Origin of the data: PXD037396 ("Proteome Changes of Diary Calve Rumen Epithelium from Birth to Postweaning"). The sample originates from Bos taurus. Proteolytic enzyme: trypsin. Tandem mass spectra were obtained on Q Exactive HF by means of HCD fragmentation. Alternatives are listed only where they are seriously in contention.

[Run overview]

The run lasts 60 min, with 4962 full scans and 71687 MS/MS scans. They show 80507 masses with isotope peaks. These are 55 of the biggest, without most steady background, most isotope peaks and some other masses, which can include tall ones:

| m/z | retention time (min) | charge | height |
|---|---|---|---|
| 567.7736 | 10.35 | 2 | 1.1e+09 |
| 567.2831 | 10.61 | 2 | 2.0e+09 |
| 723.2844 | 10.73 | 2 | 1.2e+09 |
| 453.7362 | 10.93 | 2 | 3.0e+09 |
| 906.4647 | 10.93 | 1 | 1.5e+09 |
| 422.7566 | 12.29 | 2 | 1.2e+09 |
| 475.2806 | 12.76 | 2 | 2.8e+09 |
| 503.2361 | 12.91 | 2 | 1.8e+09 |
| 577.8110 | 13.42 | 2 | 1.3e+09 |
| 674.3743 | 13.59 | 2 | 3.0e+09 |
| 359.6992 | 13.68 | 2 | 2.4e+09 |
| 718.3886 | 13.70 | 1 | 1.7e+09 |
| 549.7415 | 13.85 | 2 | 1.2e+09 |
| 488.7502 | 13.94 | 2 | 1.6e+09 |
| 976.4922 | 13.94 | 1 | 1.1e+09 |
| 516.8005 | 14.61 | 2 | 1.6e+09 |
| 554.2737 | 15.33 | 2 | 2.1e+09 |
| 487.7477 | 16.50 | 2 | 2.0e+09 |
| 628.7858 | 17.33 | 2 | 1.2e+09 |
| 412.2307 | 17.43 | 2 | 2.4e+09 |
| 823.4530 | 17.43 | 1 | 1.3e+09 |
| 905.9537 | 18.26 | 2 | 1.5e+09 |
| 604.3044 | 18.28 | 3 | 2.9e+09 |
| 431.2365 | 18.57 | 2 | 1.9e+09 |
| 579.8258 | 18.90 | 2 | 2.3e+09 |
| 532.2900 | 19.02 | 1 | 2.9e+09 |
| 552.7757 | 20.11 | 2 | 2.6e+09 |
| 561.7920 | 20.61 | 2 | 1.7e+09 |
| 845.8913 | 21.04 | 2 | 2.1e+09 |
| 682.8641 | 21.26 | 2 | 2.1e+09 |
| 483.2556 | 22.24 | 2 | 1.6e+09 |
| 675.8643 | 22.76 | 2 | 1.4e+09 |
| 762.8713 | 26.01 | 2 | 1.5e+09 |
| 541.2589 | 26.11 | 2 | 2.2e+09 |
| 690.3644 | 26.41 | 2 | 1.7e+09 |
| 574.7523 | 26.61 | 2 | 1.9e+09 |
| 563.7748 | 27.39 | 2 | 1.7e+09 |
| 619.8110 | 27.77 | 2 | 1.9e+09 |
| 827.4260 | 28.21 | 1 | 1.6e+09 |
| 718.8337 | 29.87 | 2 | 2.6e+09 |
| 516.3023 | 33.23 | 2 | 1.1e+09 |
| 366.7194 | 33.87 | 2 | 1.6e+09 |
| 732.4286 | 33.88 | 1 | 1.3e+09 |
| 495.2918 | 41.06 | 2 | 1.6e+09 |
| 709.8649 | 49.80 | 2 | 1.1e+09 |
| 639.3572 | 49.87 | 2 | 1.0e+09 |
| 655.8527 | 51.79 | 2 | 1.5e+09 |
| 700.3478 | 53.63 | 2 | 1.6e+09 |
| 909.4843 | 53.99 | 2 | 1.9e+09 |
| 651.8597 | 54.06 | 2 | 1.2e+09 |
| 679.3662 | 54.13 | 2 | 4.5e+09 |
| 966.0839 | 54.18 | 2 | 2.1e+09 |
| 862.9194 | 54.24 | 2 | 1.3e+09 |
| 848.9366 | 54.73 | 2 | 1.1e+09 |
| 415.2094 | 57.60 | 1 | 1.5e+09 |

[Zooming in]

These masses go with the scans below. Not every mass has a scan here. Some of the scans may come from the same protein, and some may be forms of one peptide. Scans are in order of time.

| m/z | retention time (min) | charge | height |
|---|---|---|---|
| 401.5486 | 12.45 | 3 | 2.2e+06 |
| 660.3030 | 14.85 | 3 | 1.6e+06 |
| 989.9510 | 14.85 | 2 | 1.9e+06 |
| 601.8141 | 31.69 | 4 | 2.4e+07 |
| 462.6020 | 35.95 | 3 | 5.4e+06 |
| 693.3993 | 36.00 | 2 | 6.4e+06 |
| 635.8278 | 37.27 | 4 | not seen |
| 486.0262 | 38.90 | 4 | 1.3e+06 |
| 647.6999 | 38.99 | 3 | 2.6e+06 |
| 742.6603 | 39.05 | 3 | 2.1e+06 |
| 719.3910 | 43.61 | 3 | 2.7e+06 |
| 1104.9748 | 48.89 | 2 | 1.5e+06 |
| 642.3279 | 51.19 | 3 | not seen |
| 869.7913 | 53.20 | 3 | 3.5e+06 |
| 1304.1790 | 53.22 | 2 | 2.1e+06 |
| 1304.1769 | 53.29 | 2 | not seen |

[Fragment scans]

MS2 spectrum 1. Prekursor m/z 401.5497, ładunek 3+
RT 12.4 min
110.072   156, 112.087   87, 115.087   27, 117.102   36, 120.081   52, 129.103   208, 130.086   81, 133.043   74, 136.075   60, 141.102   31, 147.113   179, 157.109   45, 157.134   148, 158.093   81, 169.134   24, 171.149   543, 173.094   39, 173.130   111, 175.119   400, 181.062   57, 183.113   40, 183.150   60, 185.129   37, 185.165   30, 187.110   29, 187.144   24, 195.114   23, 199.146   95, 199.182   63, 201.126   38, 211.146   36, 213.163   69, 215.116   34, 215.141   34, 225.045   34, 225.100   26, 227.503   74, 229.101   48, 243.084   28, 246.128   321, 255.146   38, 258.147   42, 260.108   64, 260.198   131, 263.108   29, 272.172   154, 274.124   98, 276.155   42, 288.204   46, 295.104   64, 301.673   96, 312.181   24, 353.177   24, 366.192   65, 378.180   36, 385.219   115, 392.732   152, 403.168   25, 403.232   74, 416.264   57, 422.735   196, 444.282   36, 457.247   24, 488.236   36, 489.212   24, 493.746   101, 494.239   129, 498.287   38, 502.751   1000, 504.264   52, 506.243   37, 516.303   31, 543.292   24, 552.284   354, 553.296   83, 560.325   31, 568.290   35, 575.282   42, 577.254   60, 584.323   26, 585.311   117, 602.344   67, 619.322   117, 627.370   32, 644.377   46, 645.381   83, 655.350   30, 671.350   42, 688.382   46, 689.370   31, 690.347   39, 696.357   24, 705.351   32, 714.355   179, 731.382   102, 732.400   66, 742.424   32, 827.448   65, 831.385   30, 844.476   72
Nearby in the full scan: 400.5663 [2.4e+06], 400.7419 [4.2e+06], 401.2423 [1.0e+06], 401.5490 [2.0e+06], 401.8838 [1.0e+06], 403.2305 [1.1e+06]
Proposed sequence: VVC[Carbamidomethyl]LESSRPR
ID confidence: very strong
Explained peaks:
175.119,y1
272.172,y2
602.344,y5
301.673,y5++
731.382,y6
366.192,y6++
844.476,y7
422.735,y7++
502.751,y8++
552.284,y9++
199.146,b2
157.109,y1-H2O
158.093,y1-NH3
255.146,y2-NH3
498.287,y4-NH3
584.323,y5-H2O
585.311,y5-NH3
714.355,y6-NH3
827.448,y7-NH3
493.746,y8-H2O++
494.239,y8-NH3++
506.243,b9-NH3++
171.149,a2
246.128,internal C[Carbamidomethyl]L-CO
260.108,internal VC[Carbamidomethyl]
274.124,internal C[Carbamidomethyl]L
403.168,internal C[Carbamidomethyl]LE
112.087,imm. R-NH3
133.043,imm. C(cam)

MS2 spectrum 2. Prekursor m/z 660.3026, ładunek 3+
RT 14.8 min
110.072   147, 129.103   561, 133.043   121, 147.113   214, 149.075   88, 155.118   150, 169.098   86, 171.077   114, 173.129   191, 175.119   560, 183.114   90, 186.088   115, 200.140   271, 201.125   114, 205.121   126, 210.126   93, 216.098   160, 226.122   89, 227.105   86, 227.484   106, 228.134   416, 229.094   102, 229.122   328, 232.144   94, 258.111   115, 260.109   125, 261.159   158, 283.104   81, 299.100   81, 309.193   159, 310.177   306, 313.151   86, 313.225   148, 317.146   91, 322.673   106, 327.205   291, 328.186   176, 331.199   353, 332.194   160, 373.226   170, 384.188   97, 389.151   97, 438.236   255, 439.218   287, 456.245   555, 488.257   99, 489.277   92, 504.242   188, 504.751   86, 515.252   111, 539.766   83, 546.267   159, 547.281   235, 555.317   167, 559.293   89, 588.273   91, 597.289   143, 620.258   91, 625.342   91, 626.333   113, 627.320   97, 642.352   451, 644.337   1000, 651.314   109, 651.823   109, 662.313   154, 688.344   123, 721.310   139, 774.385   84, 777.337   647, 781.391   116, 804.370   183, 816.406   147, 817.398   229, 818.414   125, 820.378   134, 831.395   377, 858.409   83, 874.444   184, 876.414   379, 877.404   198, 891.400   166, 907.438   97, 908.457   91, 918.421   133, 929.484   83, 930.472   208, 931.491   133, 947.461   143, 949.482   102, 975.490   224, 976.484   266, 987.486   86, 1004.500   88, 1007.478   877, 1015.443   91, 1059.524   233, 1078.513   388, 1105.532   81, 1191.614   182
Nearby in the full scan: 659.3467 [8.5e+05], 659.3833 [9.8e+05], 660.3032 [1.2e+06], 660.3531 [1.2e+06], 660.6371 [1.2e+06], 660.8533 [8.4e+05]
Proposed sequence: KQEEFDVANNC[Carbamidomethyl]PSQANK
ID confidence: very strong
Explained peaks:
147.113,y1
261.159,y2
332.194,y3
547.281,y5
644.337,y6
322.673,y6++
804.370,y7
918.421,y8
515.252,b4
662.313,b5
777.337,b6
876.414,b7
947.461,b8
588.273,b10++
129.103,y1-H2O
626.333,y6-H2O
627.320,y6-NH3
1015.443,y9-NH3
858.409,b7-H2O
313.151,internal PSQ
384.188,internal PSQA
133.043,imm. C(cam)
Looks chimeric with: MQELQEAQNAR [z=2] - y1 175.119, b2 260.109, b3 389.151, y4 488.257, y5 559.293, y6 688.344, y8 929.484

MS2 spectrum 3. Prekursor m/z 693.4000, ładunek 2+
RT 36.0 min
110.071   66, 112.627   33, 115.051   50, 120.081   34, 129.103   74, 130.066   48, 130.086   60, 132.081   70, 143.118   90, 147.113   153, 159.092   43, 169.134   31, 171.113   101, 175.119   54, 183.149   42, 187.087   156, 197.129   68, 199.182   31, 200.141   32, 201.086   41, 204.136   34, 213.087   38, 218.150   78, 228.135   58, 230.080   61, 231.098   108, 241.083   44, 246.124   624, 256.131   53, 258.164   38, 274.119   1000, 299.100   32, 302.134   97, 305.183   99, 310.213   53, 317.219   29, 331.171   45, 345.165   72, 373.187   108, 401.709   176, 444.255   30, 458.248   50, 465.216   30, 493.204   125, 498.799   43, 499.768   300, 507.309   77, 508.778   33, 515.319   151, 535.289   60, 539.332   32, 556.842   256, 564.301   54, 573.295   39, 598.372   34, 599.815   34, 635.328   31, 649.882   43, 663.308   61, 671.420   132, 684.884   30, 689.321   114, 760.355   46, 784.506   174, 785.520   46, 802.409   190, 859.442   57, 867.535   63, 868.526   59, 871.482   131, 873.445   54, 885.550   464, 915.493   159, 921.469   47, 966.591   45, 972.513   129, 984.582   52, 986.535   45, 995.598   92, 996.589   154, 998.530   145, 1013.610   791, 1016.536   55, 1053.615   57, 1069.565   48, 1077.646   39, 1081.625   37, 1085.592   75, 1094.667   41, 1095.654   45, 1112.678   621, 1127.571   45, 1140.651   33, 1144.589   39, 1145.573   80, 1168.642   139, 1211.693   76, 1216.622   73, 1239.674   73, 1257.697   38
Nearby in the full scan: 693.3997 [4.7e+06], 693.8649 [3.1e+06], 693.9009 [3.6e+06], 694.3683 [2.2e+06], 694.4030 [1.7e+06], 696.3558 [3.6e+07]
Proposed sequence: SWVQTLRPLSAK
ID confidence: very strong
Explained peaks:
147.113,y1
218.150,y2
305.183,y3
515.319,y5
671.420,y6
784.506,y7
885.550,y8
1013.610,y9
507.309,y9++
1112.678,y10
556.842,y10++
649.882,y11++
274.119,b2
373.187,b3
871.482,b7
1081.625,b9
1168.642,b10
1239.674,b11
129.103,y1-H2O
130.086,y1-NH3
200.141,y2-H2O
867.535,y8-H2O
868.526,y8-NH3
995.598,y9-H2O
996.589,y9-NH3
498.799,y9-NH3++
1094.667,y10-H2O
1095.654,y10-NH3
246.124,a2
1053.615,a9
1140.651,a10
1211.693,a11
684.884,prec-NH3++
228.135,internal VQ
159.092,imm. W

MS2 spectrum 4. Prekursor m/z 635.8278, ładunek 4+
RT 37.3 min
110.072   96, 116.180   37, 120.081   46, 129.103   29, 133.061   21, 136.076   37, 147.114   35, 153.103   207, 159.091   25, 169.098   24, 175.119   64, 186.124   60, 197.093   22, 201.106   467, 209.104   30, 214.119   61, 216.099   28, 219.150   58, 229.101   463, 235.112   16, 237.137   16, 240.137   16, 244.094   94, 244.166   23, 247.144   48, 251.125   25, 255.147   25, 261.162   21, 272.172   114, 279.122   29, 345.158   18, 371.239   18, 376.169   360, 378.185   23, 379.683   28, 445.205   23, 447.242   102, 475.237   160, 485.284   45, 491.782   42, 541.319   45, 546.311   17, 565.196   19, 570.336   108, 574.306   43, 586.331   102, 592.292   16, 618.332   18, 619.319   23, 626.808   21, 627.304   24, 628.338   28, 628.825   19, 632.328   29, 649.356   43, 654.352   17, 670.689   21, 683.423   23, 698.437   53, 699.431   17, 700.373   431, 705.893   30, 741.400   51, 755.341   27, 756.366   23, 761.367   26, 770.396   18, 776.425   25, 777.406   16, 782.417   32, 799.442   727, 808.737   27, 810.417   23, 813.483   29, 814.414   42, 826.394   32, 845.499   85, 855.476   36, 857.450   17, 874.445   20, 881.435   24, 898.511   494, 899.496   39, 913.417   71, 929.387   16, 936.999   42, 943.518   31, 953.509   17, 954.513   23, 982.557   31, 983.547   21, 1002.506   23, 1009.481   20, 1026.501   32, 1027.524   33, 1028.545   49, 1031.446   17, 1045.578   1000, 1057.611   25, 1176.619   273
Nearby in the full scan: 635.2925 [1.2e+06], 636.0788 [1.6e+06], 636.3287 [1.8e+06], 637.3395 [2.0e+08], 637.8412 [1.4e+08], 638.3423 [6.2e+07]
Proposed sequence: VNESTHYDLALTDVHFKPGQIR
ID confidence: strong
Explained peaks:
175.119,y1
570.336,y5
698.437,y6
845.499,y7
982.557,y8
491.782,y8++
541.319,y9++
649.356,y11++
705.893,y12++
855.476,y15++
936.999,y16++
670.689,y17+++
814.414,y21+++
214.119,b2
197.093,b2-NH3
913.417,b16-NH3++
186.124,a2
110.072,imm. H
120.081,imm. F
136.076,imm. Y

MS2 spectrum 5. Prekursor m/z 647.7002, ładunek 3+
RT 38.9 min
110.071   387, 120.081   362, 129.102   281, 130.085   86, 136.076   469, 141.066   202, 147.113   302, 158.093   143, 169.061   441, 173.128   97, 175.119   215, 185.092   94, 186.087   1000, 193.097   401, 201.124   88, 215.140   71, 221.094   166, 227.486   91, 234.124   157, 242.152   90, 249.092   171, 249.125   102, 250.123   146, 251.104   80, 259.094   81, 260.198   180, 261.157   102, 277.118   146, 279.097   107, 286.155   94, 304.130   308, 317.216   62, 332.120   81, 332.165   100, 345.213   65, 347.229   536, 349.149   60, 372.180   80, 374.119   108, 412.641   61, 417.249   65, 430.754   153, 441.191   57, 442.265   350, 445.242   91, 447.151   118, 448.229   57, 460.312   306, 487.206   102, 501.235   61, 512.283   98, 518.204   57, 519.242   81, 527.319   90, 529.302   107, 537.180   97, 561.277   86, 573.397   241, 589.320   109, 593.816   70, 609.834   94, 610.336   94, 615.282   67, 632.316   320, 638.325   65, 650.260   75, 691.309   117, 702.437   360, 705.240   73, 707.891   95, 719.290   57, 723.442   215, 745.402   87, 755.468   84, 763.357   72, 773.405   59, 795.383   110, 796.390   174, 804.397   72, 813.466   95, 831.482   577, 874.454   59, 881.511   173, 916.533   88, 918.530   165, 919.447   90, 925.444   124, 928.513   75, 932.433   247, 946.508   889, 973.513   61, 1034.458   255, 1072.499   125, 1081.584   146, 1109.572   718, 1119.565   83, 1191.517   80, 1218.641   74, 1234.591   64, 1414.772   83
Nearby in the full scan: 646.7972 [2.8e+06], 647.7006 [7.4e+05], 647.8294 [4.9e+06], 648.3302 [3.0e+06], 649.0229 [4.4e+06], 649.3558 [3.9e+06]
Proposed sequence: KADVIPVHYYLISPPTK
ID confidence: very strong
Explained peaks:
147.113,y1
345.213,y3
442.265,y4
529.302,y5
755.468,y7
918.530,y8
1081.584,y9
1218.641,y10
609.834,y10++
1414.772,y12
707.891,y12++
527.319,b5
723.442,b7
430.754,b8++
512.283,b9++
593.816,b10++
129.102,y1-H2O
130.085,y1-NH3
110.071,imm. H
136.076,imm. Y
610.336,y10++ iso1
Looks chimeric with: ANYDEEIISLK [z=2] - b2 186.087, y2 260.198, y3 347.229, b3 349.149, y4 460.312, y5 573.397, y6 702.437, y7 831.482, y8 946.508, y9 1109.572

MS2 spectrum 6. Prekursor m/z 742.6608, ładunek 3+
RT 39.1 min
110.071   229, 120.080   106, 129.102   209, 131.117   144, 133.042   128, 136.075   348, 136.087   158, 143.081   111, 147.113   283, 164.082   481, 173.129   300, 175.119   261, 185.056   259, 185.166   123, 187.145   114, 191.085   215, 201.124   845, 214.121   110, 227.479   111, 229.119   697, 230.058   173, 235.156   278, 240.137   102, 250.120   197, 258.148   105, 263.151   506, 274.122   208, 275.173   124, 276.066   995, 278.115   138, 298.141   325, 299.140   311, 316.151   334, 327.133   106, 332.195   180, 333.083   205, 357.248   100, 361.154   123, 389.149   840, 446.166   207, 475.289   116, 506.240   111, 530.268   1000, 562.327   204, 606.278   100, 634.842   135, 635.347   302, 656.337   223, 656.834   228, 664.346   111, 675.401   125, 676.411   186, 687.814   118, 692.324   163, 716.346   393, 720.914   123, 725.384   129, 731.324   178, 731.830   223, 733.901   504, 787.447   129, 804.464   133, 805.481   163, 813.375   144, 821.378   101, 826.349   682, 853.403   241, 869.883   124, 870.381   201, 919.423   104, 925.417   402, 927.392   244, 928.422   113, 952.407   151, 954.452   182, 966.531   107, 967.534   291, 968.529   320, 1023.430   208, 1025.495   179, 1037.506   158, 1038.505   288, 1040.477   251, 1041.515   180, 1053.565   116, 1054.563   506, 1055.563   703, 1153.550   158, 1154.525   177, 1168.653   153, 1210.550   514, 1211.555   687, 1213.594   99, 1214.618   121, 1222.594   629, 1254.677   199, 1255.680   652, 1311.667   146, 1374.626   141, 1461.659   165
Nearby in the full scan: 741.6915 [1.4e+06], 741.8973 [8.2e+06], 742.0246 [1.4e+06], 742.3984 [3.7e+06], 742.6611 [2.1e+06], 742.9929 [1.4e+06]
Proposed sequence: C[Carbamidomethyl]DLVNYSYGEATHWPNSGR
ID confidence: very strong
Explained peaks:
175.119,y1
530.268,y5
716.346,y6
853.403,y7
954.452,y8
1025.495,y9
1154.525,y10
1211.555,y11
606.278,y11++
1374.626,y12
687.814,y12++
1461.659,y13
731.324,y13++
869.883,y15++
919.423,y16++
276.066,b2
389.149,b3
133.042,a1
361.154,a3
110.071,imm. H
136.075,imm. Y
731.830,y13++ iso1
870.381,y15++ iso1
Looks chimeric with: VESLSYQLSSLQK [z=2] - y1 147.113, b2 229.119, y2 275.173, b3 316.151, y4 475.289, y6 675.401, y8 966.531, y9 1053.565

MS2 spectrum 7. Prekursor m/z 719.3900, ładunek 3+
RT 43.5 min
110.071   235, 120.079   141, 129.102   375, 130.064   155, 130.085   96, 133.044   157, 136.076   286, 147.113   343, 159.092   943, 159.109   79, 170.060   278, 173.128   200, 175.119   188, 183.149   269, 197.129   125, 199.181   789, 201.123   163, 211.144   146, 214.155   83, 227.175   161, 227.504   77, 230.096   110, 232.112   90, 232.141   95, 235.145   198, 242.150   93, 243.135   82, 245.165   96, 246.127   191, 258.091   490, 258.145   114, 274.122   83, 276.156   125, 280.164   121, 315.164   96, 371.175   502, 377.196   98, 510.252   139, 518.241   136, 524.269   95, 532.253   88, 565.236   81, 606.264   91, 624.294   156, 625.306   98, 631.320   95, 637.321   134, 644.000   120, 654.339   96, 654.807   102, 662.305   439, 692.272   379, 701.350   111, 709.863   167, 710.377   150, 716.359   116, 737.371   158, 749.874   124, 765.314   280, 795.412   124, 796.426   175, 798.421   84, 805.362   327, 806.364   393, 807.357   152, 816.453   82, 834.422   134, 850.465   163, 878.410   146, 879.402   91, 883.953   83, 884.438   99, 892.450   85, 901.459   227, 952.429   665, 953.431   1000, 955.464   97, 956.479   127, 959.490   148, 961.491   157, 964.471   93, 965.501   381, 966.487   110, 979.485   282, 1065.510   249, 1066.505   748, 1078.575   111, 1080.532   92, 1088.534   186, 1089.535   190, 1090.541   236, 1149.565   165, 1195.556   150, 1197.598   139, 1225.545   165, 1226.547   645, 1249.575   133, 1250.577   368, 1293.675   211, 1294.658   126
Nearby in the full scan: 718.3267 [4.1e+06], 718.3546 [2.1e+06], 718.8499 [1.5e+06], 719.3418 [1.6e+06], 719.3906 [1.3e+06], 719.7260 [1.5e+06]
Proposed sequence: LIKEELHSQVELLNSFEK
ID confidence: very strong
Explained peaks:
147.113,y1
276.156,y2
510.252,y4
624.294,y5
737.371,y6
850.465,y7
1293.675,y11
901.459,y15++
965.501,y16++
644.000,y16+++
227.175,b2
1078.575,b9
129.102,y1-H2O
130.085,y1-NH3
258.145,y2-H2O
961.491,y8-H2O
892.450,y15-H2O++
956.479,y16-H2O++
199.181,a2
110.071,imm. H
120.079,imm. F
Looks chimeric with: LPC[Carbamidomethyl]IFIC[Carbamidomethyl]ENNR [z=2] - y1 175.119, b2 211.144, b3 371.175, y6 805.362, y7 952.429, y8 1065.510, y9 1225.545

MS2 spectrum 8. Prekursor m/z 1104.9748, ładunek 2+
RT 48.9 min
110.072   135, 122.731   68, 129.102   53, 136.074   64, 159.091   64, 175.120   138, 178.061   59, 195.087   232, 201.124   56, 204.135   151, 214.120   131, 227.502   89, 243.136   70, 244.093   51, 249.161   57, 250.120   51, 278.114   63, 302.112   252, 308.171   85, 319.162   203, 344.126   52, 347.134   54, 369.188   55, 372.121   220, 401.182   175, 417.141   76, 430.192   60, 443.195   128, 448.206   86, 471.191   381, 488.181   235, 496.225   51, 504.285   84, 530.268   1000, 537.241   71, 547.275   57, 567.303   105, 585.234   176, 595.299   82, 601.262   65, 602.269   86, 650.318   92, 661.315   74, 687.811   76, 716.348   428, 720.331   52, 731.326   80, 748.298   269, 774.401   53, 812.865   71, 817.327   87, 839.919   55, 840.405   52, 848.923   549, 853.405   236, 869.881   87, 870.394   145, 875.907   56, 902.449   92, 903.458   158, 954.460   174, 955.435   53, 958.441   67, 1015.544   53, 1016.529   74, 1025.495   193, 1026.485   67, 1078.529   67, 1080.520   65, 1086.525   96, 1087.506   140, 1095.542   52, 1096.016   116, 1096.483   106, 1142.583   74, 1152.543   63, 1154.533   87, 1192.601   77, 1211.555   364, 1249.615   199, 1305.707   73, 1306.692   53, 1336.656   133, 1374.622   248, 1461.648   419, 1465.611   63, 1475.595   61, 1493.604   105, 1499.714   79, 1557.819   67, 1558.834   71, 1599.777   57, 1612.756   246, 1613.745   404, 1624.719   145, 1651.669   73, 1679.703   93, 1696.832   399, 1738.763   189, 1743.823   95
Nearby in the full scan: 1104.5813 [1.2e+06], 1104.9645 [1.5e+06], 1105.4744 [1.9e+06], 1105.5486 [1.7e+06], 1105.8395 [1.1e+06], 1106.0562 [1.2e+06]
Against scan 6, this peptide measures about 17.03 Da lighter. Shared peaks include that scan's y9, y10, y11, y12, y12++, y13, y13++ and y15++. Moved by the same mass: that scan's b3 to 372.121.
Proposed sequence: C[Pyro-carbamidomethyl]DLVNYSYGEATHWPNSGR
ID confidence: moderate
Explained peaks:
175.120,y1
530.268,y5
716.348,y6
853.405,y7
954.460,y8
1025.495,y9
1154.533,y10
1211.555,y11
1374.622,y12
687.811,y12++
1461.648,y13
731.326,y13++
1624.719,y14
812.865,y14++
1738.763,y15
869.881,y15++
372.121,b3
471.191,b4
585.234,b5
748.298,b6
1493.604,b13
1679.703,b14
817.327,b7-H2O
1475.595,b13-H2O
344.126,a3
443.195,a4
1465.611,a13
214.120,internal VN
250.120,internal NY-CO
278.114,internal NY
110.072,imm. H
136.074,imm. Y
159.091,imm. W

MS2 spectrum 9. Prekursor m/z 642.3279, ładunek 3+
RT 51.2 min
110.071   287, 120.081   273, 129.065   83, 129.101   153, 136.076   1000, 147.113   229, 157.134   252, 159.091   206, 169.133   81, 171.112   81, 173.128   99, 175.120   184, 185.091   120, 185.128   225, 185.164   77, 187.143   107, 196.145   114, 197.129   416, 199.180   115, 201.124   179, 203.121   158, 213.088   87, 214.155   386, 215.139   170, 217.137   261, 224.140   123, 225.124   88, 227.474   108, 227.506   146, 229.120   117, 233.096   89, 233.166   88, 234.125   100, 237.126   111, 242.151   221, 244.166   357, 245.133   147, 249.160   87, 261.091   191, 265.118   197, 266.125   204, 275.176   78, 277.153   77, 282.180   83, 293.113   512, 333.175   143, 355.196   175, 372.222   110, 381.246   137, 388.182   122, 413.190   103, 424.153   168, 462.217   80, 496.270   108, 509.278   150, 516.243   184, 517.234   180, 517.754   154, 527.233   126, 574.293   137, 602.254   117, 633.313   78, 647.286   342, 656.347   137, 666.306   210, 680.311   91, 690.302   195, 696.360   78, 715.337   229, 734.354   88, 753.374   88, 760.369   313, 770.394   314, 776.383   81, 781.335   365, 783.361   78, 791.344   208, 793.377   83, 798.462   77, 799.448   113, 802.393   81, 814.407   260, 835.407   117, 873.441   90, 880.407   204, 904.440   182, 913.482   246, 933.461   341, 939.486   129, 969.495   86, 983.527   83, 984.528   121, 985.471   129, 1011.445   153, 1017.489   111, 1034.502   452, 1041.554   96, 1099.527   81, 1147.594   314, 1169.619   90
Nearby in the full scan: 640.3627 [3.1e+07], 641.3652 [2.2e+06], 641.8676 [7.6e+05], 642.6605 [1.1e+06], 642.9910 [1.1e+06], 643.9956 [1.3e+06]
Proposed sequence: QLYEMILTYNFHQPK
ID confidence: very strong
Explained peaks:
147.113,y1
244.166,y2
372.222,y3
509.278,y4
656.347,y5
770.394,y6
933.461,y7
1034.502,y8
517.754,y8++
1147.594,y9
574.293,y9++
696.360,y11++
242.151,b2
129.101,y1-H2O
355.196,y3-NH3
753.374,y6-NH3
1017.489,y8-NH3
224.140,b2-H2O
225.124,b2-NH3
388.182,b3-NH3
516.243,b4-H2O
517.234,b4-NH3
647.286,b5-H2O
760.369,b6-H2O
873.441,b7-H2O
214.155,a2
413.190,internal FHQ
424.153,internal YEM
527.233,internal NFHQ
110.071,imm. H
120.081,imm. F
136.076,imm. Y

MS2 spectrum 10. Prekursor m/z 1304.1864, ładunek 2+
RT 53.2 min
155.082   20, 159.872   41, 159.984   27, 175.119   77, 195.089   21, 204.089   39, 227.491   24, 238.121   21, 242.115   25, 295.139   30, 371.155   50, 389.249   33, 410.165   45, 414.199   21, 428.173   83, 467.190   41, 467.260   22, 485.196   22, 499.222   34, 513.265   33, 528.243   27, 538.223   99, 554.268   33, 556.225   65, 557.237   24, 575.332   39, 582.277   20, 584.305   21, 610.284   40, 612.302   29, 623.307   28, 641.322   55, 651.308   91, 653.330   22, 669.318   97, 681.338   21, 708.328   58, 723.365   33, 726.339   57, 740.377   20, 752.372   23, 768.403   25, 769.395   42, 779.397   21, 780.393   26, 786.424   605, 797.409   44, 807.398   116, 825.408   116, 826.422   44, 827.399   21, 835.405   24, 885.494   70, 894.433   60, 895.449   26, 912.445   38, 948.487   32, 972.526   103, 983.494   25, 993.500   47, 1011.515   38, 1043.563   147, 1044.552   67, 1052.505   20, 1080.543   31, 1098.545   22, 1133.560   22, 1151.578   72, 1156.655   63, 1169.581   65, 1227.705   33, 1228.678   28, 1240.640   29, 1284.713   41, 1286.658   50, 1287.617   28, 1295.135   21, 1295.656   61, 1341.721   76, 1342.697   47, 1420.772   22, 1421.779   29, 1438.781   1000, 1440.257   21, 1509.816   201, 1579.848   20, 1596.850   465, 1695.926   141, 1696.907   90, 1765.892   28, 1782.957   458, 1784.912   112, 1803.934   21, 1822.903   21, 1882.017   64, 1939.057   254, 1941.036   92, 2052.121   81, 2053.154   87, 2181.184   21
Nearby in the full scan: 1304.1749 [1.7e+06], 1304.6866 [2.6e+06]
Proposed sequence: GPSADGALGVSVSAPGGAIASVPNWTLR
ID confidence: very strong
Explained peaks:
175.119,y1
389.249,y3
575.332,y4
786.424,y6
885.494,y7
972.526,y8
1043.563,y9
1156.655,y10
1227.705,y11
1284.713,y12
1341.721,y13
1438.781,y14
1509.816,y15
1596.850,y16
1695.926,y17
1782.957,y18
1882.017,y19
1939.057,y20
2052.121,y21
155.082,b2
242.115,b3
428.173,b5
485.196,b6
556.225,b7
669.318,b8
726.339,b9
825.408,b10
912.445,b11
1011.515,b12
1098.545,b13
1169.581,b14
768.403,y6-H2O
769.395,y6-NH3
1420.772,y14-H2O
1421.779,y14-NH3
1579.848,y16-NH3
1765.892,y18-NH3
295.139,b4-H2O
410.165,b5-H2O
467.190,b6-H2O
538.223,b7-H2O
651.308,b8-H2O
708.328,b9-H2O
807.398,b10-H2O
894.433,b11-H2O
993.500,b12-H2O
1080.543,b13-H2O
1151.578,b14-H2O
1803.934,b22-H2O
528.243,a7
641.322,a8
1295.656,prec-NH3++
371.155,internal PSAD
467.260,internal PGGAIA

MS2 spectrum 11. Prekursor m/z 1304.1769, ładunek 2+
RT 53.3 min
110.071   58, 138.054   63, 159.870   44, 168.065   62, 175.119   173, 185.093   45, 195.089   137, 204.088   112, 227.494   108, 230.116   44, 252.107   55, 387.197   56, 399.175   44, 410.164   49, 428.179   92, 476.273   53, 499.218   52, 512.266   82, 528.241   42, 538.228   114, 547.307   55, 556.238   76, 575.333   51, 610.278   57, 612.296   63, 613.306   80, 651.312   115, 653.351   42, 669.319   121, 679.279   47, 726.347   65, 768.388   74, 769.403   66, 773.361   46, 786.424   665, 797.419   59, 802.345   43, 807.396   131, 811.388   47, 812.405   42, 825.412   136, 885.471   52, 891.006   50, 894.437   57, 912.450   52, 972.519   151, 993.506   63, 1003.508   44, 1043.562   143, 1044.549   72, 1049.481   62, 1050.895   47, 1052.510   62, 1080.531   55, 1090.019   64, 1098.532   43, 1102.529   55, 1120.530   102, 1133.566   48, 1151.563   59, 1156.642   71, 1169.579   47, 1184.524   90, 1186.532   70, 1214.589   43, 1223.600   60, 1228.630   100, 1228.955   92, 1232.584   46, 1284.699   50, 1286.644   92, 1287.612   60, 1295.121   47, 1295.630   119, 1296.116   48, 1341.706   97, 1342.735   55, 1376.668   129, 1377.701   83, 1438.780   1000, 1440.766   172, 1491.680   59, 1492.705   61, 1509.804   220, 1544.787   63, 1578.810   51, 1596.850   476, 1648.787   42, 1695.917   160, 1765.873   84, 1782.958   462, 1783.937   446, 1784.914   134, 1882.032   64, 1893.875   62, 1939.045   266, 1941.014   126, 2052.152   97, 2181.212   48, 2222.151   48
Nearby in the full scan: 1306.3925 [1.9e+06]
The same precursor as scan 10 and at about the same time. The peaks in common include scan 10's y14, y15, y16, y17, y18, y19, y20 and y21.
Proposed sequence: GPSADGALGVSVSAPGGAIASVPNWTLR
ID confidence: very strong
Explained peaks:
175.119,y1
575.333,y4
786.424,y6
972.519,y8
1043.562,y9
1156.642,y10
1284.699,y12
1341.706,y13
1438.780,y14
1509.804,y15
1596.850,y16
1695.917,y17
1782.958,y18
1882.032,y19
1939.045,y20
2052.152,y21
428.179,b5
556.238,b7
669.319,b8
726.347,b9
825.412,b10
912.450,b11
1098.532,b13
1169.579,b14
769.403,y6-NH3
1578.810,y16-H2O
410.164,b5-H2O
538.228,b7-H2O
651.312,b8-H2O
807.396,b10-H2O
894.437,b11-H2O
993.506,b12-H2O
1080.531,b13-H2O
1151.563,b14-H2O
528.241,a7
797.419,a10
185.093,internal PS
499.218,internal PSADGA

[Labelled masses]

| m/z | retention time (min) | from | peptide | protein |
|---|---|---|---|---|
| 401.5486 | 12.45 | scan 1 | VVC[Carbamidomethyl]LESSRPR | LEMD2 |
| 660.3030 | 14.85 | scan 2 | KQEEFDVANNC[Carbamidomethyl]PSQANK | TPP2 |
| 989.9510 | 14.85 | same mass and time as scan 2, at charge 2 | KQEEFDVANNC[Carbamidomethyl]PSQANK | TPP2 |
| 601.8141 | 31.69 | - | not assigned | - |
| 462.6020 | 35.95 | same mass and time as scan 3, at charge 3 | SWVQTLRPLSAK | TPP2 |
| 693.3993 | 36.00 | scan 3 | SWVQTLRPLSAK | TPP2 |
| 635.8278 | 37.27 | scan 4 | VNESTHYDLALTDVHFKPGQIR | TPP2 |
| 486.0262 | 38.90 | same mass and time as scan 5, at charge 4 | KADVIPVHYYLISPPTK | TPP2 |
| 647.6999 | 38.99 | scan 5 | KADVIPVHYYLISPPTK | TPP2 |
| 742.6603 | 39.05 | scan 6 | C[Carbamidomethyl]DLVNYSYGEATHWPNSGR | TPP2 |
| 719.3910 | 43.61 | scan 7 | LIKEELHSQVELLNSFEK | TPP2 |
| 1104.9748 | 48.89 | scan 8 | C[Pyro-carbamidomethyl]DLVNYSYGEATHWPNSGR (uncertain) | TPP2, if the peptide is right |
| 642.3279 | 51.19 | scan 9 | QLYEMILTYNFHQPK | TPP2 |
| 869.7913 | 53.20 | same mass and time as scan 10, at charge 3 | GPSADGALGVSVSAPGGAIASVPNWTLR | TPP2 |
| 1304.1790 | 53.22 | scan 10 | GPSADGALGVSVSAPGGAIASVPNWTLR | TPP2 |
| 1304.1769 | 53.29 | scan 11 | GPSADGALGVSVSAPGGAIASVPNWTLR | TPP2 |

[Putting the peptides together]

- Scans 2, 3, 4, 5, 6, 7, 9, 10 and 11: 8 peptides of Tripeptidyl-peptidase 2 (TPP2, A5PK39). These scans cover residues 152-186, 322-340, 413-440, 639-660, 792-803, 818-832 and 983-999 of its 1249 residues. Scan 8 may belong here too.